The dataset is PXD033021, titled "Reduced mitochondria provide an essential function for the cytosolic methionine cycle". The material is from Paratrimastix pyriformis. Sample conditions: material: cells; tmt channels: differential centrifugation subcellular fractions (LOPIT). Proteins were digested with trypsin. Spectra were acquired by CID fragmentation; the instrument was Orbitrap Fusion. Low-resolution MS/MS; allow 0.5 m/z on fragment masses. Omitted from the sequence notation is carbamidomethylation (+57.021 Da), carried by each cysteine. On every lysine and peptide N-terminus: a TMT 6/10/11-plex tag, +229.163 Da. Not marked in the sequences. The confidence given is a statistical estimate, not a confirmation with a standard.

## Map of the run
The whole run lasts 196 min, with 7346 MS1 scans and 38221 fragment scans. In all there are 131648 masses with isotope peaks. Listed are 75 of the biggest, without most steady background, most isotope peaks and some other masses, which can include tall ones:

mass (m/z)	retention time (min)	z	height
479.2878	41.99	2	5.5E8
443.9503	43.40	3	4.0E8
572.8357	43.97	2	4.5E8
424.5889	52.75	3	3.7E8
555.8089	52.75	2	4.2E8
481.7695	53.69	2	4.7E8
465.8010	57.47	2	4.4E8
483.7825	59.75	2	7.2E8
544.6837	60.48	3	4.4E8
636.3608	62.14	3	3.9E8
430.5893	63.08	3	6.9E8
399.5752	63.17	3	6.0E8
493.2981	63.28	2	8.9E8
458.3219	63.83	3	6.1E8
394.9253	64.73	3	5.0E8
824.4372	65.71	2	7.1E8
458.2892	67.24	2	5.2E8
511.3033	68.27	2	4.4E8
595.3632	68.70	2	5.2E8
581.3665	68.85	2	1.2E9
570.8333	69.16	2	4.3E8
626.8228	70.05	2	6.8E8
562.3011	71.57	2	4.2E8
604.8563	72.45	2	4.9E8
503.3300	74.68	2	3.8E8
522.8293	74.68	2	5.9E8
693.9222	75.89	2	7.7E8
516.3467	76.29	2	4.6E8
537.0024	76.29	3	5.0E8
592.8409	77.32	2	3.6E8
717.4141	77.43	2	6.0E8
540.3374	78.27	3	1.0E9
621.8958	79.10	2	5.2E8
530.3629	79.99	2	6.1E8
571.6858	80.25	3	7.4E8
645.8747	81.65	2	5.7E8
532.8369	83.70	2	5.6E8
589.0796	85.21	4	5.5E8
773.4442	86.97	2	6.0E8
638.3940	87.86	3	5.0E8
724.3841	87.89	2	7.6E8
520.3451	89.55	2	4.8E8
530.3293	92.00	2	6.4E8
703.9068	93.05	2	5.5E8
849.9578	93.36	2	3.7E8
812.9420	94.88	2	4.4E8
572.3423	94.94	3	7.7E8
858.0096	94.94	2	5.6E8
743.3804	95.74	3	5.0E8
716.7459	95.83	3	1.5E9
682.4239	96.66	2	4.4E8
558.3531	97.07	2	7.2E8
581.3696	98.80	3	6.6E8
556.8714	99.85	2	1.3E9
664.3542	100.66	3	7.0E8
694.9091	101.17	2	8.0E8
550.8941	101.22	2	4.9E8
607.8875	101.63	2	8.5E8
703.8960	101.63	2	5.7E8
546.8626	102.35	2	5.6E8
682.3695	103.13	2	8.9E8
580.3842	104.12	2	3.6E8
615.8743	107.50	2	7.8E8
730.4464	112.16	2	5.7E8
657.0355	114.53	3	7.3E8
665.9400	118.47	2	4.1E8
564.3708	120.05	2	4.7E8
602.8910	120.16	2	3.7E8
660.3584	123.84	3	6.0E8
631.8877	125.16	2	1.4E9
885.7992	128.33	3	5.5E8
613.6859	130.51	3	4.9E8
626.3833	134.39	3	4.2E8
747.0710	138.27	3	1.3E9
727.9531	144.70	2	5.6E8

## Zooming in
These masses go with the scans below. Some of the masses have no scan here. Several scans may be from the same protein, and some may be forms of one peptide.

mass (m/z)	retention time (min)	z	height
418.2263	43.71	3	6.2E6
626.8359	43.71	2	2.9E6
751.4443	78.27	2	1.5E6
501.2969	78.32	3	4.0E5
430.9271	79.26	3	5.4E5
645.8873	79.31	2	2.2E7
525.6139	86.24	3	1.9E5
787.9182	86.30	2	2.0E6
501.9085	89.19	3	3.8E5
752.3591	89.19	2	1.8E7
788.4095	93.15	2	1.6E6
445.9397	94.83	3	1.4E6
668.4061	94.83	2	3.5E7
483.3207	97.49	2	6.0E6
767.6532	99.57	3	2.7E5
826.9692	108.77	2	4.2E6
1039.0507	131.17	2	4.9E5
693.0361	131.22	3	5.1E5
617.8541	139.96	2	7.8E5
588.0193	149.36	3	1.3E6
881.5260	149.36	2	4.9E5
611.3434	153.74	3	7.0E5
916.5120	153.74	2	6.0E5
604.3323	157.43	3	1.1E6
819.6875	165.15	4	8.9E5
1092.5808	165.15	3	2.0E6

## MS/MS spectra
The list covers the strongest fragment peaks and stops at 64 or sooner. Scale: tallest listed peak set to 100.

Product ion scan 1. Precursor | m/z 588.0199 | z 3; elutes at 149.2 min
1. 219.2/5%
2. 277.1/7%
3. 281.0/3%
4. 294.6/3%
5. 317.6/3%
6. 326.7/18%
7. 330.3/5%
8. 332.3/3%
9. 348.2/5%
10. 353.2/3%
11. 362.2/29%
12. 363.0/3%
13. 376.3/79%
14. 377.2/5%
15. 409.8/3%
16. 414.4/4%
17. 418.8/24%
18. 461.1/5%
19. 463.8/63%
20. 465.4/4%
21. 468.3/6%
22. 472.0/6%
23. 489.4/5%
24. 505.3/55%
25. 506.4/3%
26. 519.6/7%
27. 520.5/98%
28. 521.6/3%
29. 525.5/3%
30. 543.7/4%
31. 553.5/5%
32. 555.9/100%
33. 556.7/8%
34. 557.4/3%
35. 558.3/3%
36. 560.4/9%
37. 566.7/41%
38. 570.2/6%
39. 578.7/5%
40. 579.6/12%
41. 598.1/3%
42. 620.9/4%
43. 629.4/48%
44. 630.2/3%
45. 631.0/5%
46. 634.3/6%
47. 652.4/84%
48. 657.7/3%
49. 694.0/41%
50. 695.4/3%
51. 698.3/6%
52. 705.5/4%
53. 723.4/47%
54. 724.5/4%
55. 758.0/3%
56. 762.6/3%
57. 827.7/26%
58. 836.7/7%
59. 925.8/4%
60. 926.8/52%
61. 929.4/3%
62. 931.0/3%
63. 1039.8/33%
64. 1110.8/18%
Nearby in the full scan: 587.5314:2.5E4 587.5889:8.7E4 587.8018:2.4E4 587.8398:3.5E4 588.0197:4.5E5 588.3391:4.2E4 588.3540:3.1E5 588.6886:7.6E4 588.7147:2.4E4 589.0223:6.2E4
Peak labels: 376.3 is y1; 505.3 is y2; 652.4 is y3; 326.7 is y3^2; 723.4 is y4; 362.2 is y4^2; 836.7 is y5; 418.8 is y5^2; 827.7 is b5; 414.4 is b5^2; 926.8 is b6; 463.8 is b6^2; 1039.8 is b7; 520.5 is b7^2; 1110.8 is b8; 555.9 is b8^2; 629.4 is b9^2; 694.0 is b10^2; 705.5 is y4-H2O; 557.4 is a3; 377.2 is y1 iso1; 506.4 is y2 iso1; 724.5 is y4 iso1
Candidate: ELLLEVLAM(ox)EK [confident]

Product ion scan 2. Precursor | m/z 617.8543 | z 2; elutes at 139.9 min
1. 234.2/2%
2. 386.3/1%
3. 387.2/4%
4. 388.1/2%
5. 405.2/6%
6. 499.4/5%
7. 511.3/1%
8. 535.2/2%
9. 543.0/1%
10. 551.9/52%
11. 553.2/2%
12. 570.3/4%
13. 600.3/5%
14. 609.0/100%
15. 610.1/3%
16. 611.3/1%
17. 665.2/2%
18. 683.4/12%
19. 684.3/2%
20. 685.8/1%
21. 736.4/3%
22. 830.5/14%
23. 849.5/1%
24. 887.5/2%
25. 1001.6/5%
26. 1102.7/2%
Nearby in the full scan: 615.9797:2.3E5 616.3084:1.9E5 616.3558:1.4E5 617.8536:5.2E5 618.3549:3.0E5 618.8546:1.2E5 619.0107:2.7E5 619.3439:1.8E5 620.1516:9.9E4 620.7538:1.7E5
Peak labels: no ion series assigned
Candidate: unidentified

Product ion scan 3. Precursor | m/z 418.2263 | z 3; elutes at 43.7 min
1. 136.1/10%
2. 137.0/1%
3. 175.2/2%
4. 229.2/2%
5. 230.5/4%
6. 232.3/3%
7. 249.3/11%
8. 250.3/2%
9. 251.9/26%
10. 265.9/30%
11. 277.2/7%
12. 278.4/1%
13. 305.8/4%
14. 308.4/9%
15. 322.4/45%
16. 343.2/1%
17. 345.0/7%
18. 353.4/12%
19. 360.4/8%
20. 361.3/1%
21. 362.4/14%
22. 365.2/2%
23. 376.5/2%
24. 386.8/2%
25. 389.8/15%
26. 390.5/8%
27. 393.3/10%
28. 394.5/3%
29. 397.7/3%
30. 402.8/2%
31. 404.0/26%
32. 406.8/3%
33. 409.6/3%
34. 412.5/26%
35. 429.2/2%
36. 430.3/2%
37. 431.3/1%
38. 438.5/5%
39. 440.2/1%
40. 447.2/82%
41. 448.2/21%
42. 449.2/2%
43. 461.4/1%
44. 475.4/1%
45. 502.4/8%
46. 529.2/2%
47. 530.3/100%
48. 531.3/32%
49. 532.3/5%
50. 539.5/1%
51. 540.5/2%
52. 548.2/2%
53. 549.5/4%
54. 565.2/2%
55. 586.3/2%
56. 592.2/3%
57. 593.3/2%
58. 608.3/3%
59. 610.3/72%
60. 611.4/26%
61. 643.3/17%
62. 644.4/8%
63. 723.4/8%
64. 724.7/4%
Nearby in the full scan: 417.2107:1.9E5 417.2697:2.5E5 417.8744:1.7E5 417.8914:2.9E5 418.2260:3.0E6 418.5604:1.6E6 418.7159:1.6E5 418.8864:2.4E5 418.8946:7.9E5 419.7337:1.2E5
Peak labels: 232.3 is y2; 360.4 is y3; 610.3 is y5; 305.8 is y5^2; 723.4 is y6; 362.4 is y6^2; 393.3 is b1; 530.3 is b2; 265.9 is b2^2; 643.3 is b3; 322.4 is b3^2; 404.0 is b4^2; 429.2 is y4-H2O; 353.4 is y6-H2O^2; 365.2 is a1; 447.2 is y4 or b5^2; 412.5 is precursor-H2O^3; 136.1 is imm. Y; 361.3 is y3 iso1; 394.5 is b1 iso1; 531.3 is b2 iso1; 611.4 is y5 iso1; 644.4 is b3 iso1
Candidate: YHLYSQGR [confident]

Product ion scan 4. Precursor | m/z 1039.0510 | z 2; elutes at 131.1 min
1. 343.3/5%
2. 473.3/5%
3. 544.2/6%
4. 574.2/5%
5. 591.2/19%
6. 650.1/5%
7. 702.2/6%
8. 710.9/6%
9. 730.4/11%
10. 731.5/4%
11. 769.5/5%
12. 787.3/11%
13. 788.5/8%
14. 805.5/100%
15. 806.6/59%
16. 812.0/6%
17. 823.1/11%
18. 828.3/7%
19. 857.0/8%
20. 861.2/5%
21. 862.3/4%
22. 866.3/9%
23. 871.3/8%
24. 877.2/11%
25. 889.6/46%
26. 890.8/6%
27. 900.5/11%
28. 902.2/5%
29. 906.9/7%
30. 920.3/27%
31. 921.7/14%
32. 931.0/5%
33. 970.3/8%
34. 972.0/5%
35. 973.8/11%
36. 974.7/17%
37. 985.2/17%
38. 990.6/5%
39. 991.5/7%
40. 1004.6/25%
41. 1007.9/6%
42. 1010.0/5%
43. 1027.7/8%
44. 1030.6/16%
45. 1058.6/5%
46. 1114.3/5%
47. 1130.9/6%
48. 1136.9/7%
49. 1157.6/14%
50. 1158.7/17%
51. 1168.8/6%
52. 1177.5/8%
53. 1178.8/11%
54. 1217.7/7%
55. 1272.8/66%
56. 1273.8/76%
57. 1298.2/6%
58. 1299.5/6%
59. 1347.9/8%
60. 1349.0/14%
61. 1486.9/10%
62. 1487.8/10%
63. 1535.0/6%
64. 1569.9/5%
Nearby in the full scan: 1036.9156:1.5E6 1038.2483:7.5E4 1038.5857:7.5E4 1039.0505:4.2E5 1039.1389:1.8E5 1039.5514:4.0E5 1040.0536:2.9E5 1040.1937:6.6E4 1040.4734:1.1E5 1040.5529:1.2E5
Peak labels: 591.2 is y5; 805.5 is y7; 920.3 is y8; 1177.5 is y11; 1347.9 is y13; 473.3 is b3; 544.2 is b4; 730.4 is b5; 787.3 is b6; 900.5 is b7; 1157.6 is b10; 1272.8 is b11; 1486.9 is b13; 574.2 is y5-NH3; 1273.8 is y12-NH3; 769.5 is b6-H2O; 731.5 is b5 iso1; 806.6 is y7 iso1; 1487.8 is b13 iso1
Candidate: EGGAWGISGIN(deam)TIPGVYR [probable]

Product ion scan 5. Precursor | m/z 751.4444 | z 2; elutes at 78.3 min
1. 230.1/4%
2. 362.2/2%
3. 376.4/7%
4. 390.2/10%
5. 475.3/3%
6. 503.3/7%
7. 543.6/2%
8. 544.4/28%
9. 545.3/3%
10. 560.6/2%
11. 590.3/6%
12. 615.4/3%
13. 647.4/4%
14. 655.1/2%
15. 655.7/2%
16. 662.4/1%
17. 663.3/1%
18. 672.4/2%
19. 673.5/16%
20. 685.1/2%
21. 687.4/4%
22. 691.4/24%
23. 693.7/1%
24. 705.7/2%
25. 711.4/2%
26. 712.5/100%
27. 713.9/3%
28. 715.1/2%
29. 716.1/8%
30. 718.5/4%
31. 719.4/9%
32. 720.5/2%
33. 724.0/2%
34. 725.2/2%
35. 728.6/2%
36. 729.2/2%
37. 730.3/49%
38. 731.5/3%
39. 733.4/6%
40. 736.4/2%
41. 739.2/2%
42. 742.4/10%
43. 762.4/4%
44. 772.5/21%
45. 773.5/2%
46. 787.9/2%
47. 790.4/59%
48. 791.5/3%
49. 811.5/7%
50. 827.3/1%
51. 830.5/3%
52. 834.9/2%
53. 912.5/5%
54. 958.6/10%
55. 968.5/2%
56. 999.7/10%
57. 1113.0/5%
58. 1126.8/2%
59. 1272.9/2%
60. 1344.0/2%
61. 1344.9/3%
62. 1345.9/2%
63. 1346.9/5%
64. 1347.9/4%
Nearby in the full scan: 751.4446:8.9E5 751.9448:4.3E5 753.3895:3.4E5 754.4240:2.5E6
Peak labels: 376.4 is y1; 544.4 is y3; 615.4 is y4; 712.5 is y5; 811.5 is y6; 912.5 is y7; 999.7 is y8; 390.2 is b1; 503.3 is b2; 590.3 is b3; 691.4 is b4; 790.4 is b5; 958.6 is b7; 673.5 is b4-H2O; 772.5 is b5-H2O; 362.2 is a1; 475.3 is a2; 742.4 is precursor-H2O^2; 545.3 is y3 iso1; 773.5 is b5-H2O iso1; 791.5 is b5 iso1
Candidate: CISTVPAPAK [confident]

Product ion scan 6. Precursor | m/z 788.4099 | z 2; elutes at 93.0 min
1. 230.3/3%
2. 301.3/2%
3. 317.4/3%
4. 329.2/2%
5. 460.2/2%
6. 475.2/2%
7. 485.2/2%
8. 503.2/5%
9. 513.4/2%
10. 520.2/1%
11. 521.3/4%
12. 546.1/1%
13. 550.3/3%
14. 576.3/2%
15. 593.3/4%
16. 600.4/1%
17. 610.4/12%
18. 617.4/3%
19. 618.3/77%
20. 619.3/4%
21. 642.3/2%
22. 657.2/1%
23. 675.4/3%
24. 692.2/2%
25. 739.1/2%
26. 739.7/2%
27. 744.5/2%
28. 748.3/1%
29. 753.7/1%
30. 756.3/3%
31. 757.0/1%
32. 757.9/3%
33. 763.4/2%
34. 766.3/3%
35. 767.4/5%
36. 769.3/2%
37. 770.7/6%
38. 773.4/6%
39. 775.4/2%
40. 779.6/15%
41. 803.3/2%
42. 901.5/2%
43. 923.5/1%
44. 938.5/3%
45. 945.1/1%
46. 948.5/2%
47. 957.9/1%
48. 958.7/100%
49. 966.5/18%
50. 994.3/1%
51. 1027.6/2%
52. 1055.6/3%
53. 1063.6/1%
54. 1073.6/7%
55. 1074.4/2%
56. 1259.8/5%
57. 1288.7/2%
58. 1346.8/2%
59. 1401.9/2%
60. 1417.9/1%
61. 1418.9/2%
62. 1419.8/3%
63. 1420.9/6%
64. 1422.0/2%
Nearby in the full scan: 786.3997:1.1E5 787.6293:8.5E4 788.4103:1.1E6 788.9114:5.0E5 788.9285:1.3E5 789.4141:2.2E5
Peak labels: 610.4 is y5; 773.4 is y6; 958.7 is y8; 1073.6 is y9; 1259.8 is y10; 317.4 is b1; 503.2 is b2; 618.3 is b3; 675.4 is b4; 803.3 is b5; 966.5 is b6; 1401.9 is b10; 593.3 is y5-NH3; 1055.6 is y9-H2O; 485.2 is b2-H2O; 475.2 is a2; 775.4 is a5; 938.5 is a6; 779.6 is precursor-H2O^2; 619.3 is b3 iso1
Candidate: SWN(deam)GQYPPQLR [confident]

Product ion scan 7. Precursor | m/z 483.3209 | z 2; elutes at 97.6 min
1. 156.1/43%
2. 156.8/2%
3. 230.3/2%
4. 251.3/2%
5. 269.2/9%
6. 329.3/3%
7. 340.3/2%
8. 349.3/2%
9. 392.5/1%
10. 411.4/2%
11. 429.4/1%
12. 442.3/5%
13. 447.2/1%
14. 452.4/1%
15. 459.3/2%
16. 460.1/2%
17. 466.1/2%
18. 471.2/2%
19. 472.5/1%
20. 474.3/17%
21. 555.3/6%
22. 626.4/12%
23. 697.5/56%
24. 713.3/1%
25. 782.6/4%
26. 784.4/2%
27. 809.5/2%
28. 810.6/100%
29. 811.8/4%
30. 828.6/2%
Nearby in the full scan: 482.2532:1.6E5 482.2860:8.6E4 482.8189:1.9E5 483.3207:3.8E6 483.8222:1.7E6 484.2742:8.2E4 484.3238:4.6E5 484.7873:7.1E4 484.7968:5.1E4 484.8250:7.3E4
Peak labels: 156.1 is y1; 269.2 is y2; 340.3 is y3; 411.4 is y4; 329.3 is b1; 442.3 is b2; 555.3 is b3; 626.4 is b4; 697.5 is b5; 810.6 is b6; 251.3 is y2-H2O; 782.6 is a6; 474.3 is precursor-H2O^2; 811.8 is b6 iso1
Candidate: VLIAAIH [confident]

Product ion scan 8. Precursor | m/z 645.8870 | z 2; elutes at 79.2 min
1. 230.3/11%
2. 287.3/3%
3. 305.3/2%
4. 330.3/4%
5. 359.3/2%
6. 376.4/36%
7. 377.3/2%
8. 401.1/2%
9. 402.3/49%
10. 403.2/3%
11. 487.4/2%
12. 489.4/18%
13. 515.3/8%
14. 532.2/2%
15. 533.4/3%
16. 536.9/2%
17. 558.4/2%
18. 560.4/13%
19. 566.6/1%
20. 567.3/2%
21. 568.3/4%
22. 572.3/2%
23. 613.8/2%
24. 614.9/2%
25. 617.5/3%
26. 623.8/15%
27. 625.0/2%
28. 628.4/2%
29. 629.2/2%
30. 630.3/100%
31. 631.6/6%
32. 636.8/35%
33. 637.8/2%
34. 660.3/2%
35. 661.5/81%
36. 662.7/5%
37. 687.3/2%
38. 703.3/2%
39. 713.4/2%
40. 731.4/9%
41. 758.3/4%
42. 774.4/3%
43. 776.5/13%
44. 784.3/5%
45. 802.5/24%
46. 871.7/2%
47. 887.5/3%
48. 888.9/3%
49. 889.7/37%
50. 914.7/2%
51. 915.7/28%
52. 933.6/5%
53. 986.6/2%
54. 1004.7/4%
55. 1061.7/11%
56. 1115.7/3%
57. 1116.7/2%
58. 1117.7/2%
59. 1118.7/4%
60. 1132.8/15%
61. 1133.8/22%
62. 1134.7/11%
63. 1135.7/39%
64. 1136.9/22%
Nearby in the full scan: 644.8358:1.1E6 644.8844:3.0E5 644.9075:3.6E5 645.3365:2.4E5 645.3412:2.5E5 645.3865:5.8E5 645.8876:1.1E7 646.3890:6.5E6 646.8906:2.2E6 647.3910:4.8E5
Peak labels: 376.4 is y1; 489.4 is y2; 560.4 is y3; 661.5 is y4; 776.5 is y5; 889.7 is y6; 1004.7 is y7; 287.3 is b1; 402.3 is b2; 515.3 is b3; 630.3 is b4; 731.4 is b5; 802.5 is b6; 915.7 is b7; 986.6 is y7-H2O; 487.4 is a3; 774.4 is a6; 887.5 is a7; 636.8 is precursor-H2O^2; 377.3 is y1 iso1; 403.2 is b2 iso1; 662.7 is y4 iso1
Candidate: GDLDTAIK [confident]

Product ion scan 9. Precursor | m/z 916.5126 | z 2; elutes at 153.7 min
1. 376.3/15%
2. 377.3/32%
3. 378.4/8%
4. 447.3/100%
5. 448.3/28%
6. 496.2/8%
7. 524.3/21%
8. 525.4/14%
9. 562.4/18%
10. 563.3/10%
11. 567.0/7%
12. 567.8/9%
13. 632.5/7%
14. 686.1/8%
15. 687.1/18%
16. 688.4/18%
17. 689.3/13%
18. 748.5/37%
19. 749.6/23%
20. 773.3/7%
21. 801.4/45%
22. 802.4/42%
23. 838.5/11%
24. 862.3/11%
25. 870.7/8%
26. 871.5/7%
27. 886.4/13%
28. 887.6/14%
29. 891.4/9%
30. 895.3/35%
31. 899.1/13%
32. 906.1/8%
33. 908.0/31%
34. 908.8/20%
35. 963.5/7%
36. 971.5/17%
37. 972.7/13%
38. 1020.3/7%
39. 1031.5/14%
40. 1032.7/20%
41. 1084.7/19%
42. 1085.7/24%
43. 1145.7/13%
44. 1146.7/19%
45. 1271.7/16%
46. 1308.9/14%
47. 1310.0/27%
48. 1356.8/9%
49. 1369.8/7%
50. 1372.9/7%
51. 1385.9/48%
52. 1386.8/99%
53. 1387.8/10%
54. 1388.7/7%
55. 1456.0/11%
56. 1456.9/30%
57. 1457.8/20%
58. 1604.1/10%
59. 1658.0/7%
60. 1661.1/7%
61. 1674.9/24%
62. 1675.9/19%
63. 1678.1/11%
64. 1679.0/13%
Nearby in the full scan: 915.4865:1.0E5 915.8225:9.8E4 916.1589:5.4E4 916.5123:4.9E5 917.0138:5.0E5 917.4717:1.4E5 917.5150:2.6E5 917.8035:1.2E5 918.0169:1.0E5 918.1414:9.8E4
Peak labels: 376.3 is y1; 447.3 is y2; 562.4 is y3; 748.5 is y4; 1031.5 is y7; 1145.7 is y8; 377.3 is b1; 524.3 is b2; 801.4 is b4; 971.5 is b6; 1084.7 is b7; 1385.9 is b9; 1456.9 is b10; 773.3 is a4; 378.4 is b1 iso1; 448.3 is y2 iso1; 1457.8 is b10 iso1
Candidate: FFYNLGLWDAK [confident]

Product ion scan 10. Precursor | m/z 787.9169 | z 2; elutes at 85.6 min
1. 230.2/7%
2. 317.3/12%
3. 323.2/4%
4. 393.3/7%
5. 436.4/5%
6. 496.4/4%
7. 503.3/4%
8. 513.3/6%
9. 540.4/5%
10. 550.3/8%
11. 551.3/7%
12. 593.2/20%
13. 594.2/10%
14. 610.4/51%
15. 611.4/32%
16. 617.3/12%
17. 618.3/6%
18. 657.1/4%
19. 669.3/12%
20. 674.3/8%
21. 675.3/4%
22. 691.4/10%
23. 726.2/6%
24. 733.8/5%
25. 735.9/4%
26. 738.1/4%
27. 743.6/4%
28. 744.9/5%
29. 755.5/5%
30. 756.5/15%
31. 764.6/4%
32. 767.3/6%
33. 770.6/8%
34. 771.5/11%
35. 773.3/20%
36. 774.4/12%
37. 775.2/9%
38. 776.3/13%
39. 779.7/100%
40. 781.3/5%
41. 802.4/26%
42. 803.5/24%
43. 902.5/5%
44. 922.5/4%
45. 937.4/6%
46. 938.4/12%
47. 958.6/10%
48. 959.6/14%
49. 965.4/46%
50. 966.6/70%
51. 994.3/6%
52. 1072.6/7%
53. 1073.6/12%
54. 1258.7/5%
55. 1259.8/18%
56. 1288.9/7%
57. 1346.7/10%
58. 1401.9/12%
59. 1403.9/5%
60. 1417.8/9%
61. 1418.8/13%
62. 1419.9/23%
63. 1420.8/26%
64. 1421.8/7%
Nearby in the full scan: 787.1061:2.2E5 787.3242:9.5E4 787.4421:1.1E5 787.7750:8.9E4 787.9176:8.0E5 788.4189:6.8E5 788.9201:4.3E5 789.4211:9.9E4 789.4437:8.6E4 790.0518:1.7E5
Compared with scan 6, this peptide measures about 0.99 Da lighter. Recurring here: scan 6's b1, b2, y5, y6 and y8.
Peak labels: 513.3 is y4; 610.4 is y5; 773.3 is y6; 958.6 is y8; 1072.6 is y9; 1258.7 is y10; 317.3 is b1; 503.3 is b2; 617.3 is b3; 674.3 is b4; 802.4 is b5; 965.4 is b6; 496.4 is y4-NH3; 593.2 is y5-NH3; 756.5 is y6-NH3; 657.1 is b4-NH3; 937.4 is a6; 779.7 is precursor-NH3^2; 594.2 is y5-NH3 iso1; 618.3 is b3 iso1; 675.3 is b4 iso1; 774.4 is y6 iso1
Candidate: SWNGQYPPQLR [confident]

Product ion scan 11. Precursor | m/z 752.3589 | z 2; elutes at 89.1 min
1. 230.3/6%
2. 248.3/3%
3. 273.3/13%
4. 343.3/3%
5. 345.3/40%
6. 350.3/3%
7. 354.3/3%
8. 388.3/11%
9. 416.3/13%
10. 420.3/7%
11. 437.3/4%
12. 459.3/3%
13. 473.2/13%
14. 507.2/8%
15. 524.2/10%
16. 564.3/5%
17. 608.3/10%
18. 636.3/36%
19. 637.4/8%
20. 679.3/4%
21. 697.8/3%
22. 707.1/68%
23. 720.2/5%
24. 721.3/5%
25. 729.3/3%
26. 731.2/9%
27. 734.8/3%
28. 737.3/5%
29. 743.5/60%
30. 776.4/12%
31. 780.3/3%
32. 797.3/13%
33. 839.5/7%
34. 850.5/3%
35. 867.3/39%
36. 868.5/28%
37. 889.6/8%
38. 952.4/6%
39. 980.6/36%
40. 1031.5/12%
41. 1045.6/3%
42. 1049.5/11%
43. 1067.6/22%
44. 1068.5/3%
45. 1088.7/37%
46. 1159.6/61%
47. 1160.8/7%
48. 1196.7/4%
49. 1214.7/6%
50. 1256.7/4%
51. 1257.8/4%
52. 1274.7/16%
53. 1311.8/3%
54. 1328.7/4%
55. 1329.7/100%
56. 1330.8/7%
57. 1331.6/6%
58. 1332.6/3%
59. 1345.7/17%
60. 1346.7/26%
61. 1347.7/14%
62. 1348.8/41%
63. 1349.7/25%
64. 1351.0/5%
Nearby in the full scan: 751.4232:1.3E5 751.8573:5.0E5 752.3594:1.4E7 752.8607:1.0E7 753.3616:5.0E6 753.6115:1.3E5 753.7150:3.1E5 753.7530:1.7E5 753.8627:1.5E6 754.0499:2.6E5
Peak labels: 437.3 is y3; 524.2 is y4; 797.3 is y6; 1031.5 is y8; 1088.7 is y9; 1159.6 is y10; 345.3 is b1; 416.3 is b2; 473.2 is b3; 636.3 is b4; 707.1 is b5; 867.3 is b6; 980.6 is b7; 1067.6 is b8; 1214.7 is b9; 1329.7 is b10; 273.3 is y2-NH3; 420.3 is y3-NH3; 1049.5 is b8-H2O; 1196.7 is b9-H2O; 1311.8 is b10-H2O; 388.3 is a2; 608.3 is a4; 839.5 is a6; 743.5 is precursor-H2O^2; 1068.5 is b8 iso1; 1160.8 is y10 iso1; 1330.8 is b10 iso1
Candidate: DAGYACISFDR [confident]

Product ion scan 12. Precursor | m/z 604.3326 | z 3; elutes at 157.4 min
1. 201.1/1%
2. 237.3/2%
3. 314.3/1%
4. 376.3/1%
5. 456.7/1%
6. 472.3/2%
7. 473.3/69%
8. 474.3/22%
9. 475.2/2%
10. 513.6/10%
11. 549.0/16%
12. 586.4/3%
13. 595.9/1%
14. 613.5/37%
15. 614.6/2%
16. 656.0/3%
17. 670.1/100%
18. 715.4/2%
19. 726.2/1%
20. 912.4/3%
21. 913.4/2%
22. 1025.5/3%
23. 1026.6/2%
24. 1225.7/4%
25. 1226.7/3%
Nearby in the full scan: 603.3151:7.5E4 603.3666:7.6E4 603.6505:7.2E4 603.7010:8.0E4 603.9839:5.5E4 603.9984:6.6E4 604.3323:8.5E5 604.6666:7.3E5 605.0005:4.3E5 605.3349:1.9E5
Peak labels: 473.3 is y2; 586.4 is y3; 715.4 is y4; 912.4 is b5; 1025.5 is b6; 513.6 is b6^2; 549.0 is b7^2; 1225.7 is b8; 613.5 is b8^2; 670.1 is b9^2; 474.3 is y2 iso1; 913.4 is b5 iso1; 1026.6 is b6 iso1; 1226.7 is b8 iso1
Candidate: N(deam)MSYWLAEIPK [likely]

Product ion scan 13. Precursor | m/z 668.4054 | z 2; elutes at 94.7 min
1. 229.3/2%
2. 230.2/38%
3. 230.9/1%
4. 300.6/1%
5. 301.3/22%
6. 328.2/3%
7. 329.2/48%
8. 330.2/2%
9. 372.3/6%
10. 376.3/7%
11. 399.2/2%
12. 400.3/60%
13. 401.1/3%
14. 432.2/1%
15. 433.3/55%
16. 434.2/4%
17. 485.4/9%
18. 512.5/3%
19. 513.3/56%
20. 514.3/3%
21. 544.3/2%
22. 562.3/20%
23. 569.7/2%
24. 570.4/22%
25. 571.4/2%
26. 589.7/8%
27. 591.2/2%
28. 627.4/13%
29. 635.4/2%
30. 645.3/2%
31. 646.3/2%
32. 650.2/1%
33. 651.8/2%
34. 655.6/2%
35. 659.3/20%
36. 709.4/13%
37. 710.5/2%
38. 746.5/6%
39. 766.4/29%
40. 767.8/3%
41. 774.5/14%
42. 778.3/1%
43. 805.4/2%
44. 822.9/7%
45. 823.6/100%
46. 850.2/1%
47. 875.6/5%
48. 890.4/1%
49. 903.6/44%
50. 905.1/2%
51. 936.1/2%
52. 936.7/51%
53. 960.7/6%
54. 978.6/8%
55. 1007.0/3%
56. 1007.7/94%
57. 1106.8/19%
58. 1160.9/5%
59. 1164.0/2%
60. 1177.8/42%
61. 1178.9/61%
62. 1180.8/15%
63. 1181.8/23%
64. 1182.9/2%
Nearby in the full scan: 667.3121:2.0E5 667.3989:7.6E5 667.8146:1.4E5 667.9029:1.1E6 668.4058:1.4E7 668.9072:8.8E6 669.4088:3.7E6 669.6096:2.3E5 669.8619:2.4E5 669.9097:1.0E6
Peak labels: 376.3 is y1; 433.3 is y2; 562.3 is y3; 709.4 is y4; 766.4 is y5; 823.6 is y6; 936.7 is y7; 1007.7 is y8; 329.2 is b1; 400.3 is b2; 513.3 is b3; 570.4 is b4; 627.4 is b5; 774.5 is b6; 903.6 is b7; 960.7 is b8; 544.3 is y3-H2O; 301.3 is a1; 372.3 is a2; 485.4 is a3; 746.5 is a6; 875.6 is a7; 659.3 is precursor-H2O^2; 401.1 is b2 iso1; 434.2 is y2 iso1; 514.3 is b3 iso1; 571.4 is b4 iso1; 710.5 is y4 iso1
Candidate: VALGGFEGK [confident]

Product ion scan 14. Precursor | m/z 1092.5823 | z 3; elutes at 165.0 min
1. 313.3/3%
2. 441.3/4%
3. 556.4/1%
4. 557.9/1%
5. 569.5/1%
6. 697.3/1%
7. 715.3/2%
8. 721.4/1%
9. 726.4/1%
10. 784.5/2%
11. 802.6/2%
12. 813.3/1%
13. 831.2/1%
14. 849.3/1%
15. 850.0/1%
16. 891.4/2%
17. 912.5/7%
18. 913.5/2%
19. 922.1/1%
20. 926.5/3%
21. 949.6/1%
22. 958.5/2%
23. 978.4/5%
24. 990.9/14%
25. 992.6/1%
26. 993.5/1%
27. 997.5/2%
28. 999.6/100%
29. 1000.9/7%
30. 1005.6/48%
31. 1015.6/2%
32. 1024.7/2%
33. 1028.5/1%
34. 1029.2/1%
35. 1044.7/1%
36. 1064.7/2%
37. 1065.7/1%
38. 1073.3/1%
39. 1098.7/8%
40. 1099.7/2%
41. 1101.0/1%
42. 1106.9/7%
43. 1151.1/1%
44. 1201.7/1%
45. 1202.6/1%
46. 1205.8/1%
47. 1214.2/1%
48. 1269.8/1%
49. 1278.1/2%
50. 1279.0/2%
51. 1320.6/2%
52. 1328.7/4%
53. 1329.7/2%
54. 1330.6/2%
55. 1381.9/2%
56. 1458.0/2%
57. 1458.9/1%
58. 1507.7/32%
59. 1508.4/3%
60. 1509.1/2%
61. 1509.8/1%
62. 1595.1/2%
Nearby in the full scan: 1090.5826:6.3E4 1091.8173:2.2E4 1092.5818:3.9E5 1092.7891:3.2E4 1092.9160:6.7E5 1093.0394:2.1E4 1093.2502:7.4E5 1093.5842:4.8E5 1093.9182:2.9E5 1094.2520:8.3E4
Peak labels: 1064.7 is y8; 912.5 is b7; 1098.7 is b8; 1381.9 is b11; 926.5 is b16^2; 999.6 is b17^2; 1106.9 is b20^2; 1328.7 is b25^2; 1507.7 is b26^2; 1005.6 is b26^3; 990.9 is b17-H2O^2; 913.5 is b7 iso1; 1065.7 is y8 iso1; 1099.7 is b8 iso1
Candidate: VNPDASVWPSVGGVWAFGGVSGAQTKPF [probable]

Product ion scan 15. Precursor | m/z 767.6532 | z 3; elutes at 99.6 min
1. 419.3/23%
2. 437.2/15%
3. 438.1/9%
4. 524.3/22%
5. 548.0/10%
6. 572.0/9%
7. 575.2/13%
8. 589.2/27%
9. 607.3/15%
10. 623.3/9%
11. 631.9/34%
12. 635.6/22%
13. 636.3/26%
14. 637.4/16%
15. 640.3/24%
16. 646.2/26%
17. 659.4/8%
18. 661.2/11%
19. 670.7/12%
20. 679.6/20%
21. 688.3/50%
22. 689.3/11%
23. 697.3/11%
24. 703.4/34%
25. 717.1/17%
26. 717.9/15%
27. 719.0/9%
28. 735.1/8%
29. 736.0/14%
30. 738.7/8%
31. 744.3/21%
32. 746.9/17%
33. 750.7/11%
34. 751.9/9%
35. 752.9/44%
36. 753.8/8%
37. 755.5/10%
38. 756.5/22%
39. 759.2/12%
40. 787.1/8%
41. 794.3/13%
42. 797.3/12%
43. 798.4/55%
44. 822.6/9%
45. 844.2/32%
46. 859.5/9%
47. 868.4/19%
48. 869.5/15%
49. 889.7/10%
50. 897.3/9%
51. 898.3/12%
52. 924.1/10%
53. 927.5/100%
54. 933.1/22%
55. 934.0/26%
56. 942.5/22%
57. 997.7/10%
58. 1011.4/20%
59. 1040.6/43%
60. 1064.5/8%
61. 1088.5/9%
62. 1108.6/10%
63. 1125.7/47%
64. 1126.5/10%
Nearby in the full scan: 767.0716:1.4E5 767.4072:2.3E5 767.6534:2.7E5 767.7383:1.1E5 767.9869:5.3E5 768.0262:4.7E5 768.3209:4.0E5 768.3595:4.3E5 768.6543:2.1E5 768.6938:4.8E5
Against scan 11, this peptide measures about 797.23 Da heavier. Recurring here: that scan's y3, y4, y6 and y9.
Peak labels: 437.2 is y3; 524.3 is y4; 797.3 is y6; 868.4 is y7; 1088.5 is y9; 703.4 is y12^2; 607.3 is b8^2; 752.9 is b11^2; 933.1 is b14^2
Candidate: CQM(ox)ACMDAGYACISFDR [possible]; alternatively CQMACM(ox)DAGYACISFDR [unlikely]
Localization is not certain.

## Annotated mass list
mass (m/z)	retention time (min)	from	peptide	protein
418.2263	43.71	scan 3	YHLYSQGR	dihydropyrimidine dehydrogenase (NADP(+)) (A0ABQ8UP25)
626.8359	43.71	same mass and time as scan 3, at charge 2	YHLYSQGR	dihydropyrimidine dehydrogenase (NADP(+)) (A0ABQ8UP25)
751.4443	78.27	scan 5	CISTVPAPAK	dihydropyrimidine dehydrogenase (NADP(+)) (A0ABQ8UP25)
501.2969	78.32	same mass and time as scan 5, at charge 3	CISTVPAPAK	dihydropyrimidine dehydrogenase (NADP(+)) (A0ABQ8UP25)
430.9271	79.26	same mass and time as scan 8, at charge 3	GDLDTAIK	dihydropyrimidine dehydrogenase (NADP(+)) (A0ABQ8UP25)
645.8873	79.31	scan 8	GDLDTAIK	dihydropyrimidine dehydrogenase (NADP(+)) (A0ABQ8UP25)
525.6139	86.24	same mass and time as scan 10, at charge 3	SWNGQYPPQLR	dihydropyrimidine dehydrogenase (NADP(+)) (A0ABQ8UP25)
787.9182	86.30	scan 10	SWNGQYPPQLR	dihydropyrimidine dehydrogenase (NADP(+)) (A0ABQ8UP25)
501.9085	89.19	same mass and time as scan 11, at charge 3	DAGYACISFDR	dihydropyrimidine dehydrogenase (NADP(+)) (A0ABQ8UP25)
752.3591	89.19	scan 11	DAGYACISFDR	dihydropyrimidine dehydrogenase (NADP(+)) (A0ABQ8UP25)
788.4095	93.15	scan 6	SWN(deam)GQYPPQLR	dihydropyrimidine dehydrogenase (NADP(+)) (A0ABQ8UP25)
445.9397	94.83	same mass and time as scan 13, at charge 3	VALGGFEGK	Niemann-Pick type protein 1B (A0ABQ8UVJ2)
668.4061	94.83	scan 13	VALGGFEGK	Niemann-Pick type protein 1B (A0ABQ8UVJ2)
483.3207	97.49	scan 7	VLIAAIH	dihydropyrimidine dehydrogenase (NADP(+)) (A0ABQ8UP25)
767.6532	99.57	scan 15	CQM(ox)ACMDAGYACISFDR (site uncertain)	dihydropyrimidine dehydrogenase (NADP(+)) (A0ABQ8UP25)
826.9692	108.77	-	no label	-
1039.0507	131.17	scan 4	EGGAWGISGIN(deam)TIPGVYR	dihydropyrimidine dehydrogenase (NADP(+)) (A0ABQ8UP25)
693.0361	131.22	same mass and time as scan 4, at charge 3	EGGAWGISGIN(deam)TIPGVYR	dihydropyrimidine dehydrogenase (NADP(+)) (A0ABQ8UP25)
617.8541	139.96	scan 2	no label	-
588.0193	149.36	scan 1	ELLLEVLAM(ox)EK	Niemann-Pick type protein 1B (A0ABQ8UVJ2)
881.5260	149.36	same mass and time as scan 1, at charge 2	ELLLEVLAM(ox)EK	Niemann-Pick type protein 1B (A0ABQ8UVJ2)
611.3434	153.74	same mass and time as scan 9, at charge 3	FFYNLGLWDAK	Niemann-Pick type protein 1B (A0ABQ8UVJ2)
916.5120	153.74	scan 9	FFYNLGLWDAK	Niemann-Pick type protein 1B (A0ABQ8UVJ2)
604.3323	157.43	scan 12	N(deam)MSYWLAEIPK (uncertain)	dihydropyrimidine dehydrogenase (NADP(+)) (A0ABQ8UP25), if the peptide is right
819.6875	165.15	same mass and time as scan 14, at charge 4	VNPDASVWPSVGGVWAFGGVSGAQTKPF	dihydropyrimidine dehydrogenase (NADP(+)) (A0ABQ8UP25)
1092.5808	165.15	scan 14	VNPDASVWPSVGGVWAFGGVSGAQTKPF	dihydropyrimidine dehydrogenase (NADP(+)) (A0ABQ8UP25)

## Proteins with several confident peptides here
- Scans 1, 9 and 13: 3 peptides of Niemann-Pick type protein 1B (PAPYR_1949, A0ABQ8UVJ2). These scans cover residues 325-335, 409-419 and 499-507 of its 1317 residues.
- Scans 3, 4, 5, 6, 7, 8, 10, 11, 14 and 15: 9 peptides of dihydropyrimidine dehydrogenase (NADP(+)) (PAPYR_2780, A0ABQ8UP25). These scans cover residues 620-626, 744-789, 852-859, 864-874, 976-983, 999-1015 and 1040-1049 of its 1051 residues. Scan 12 may belong here too.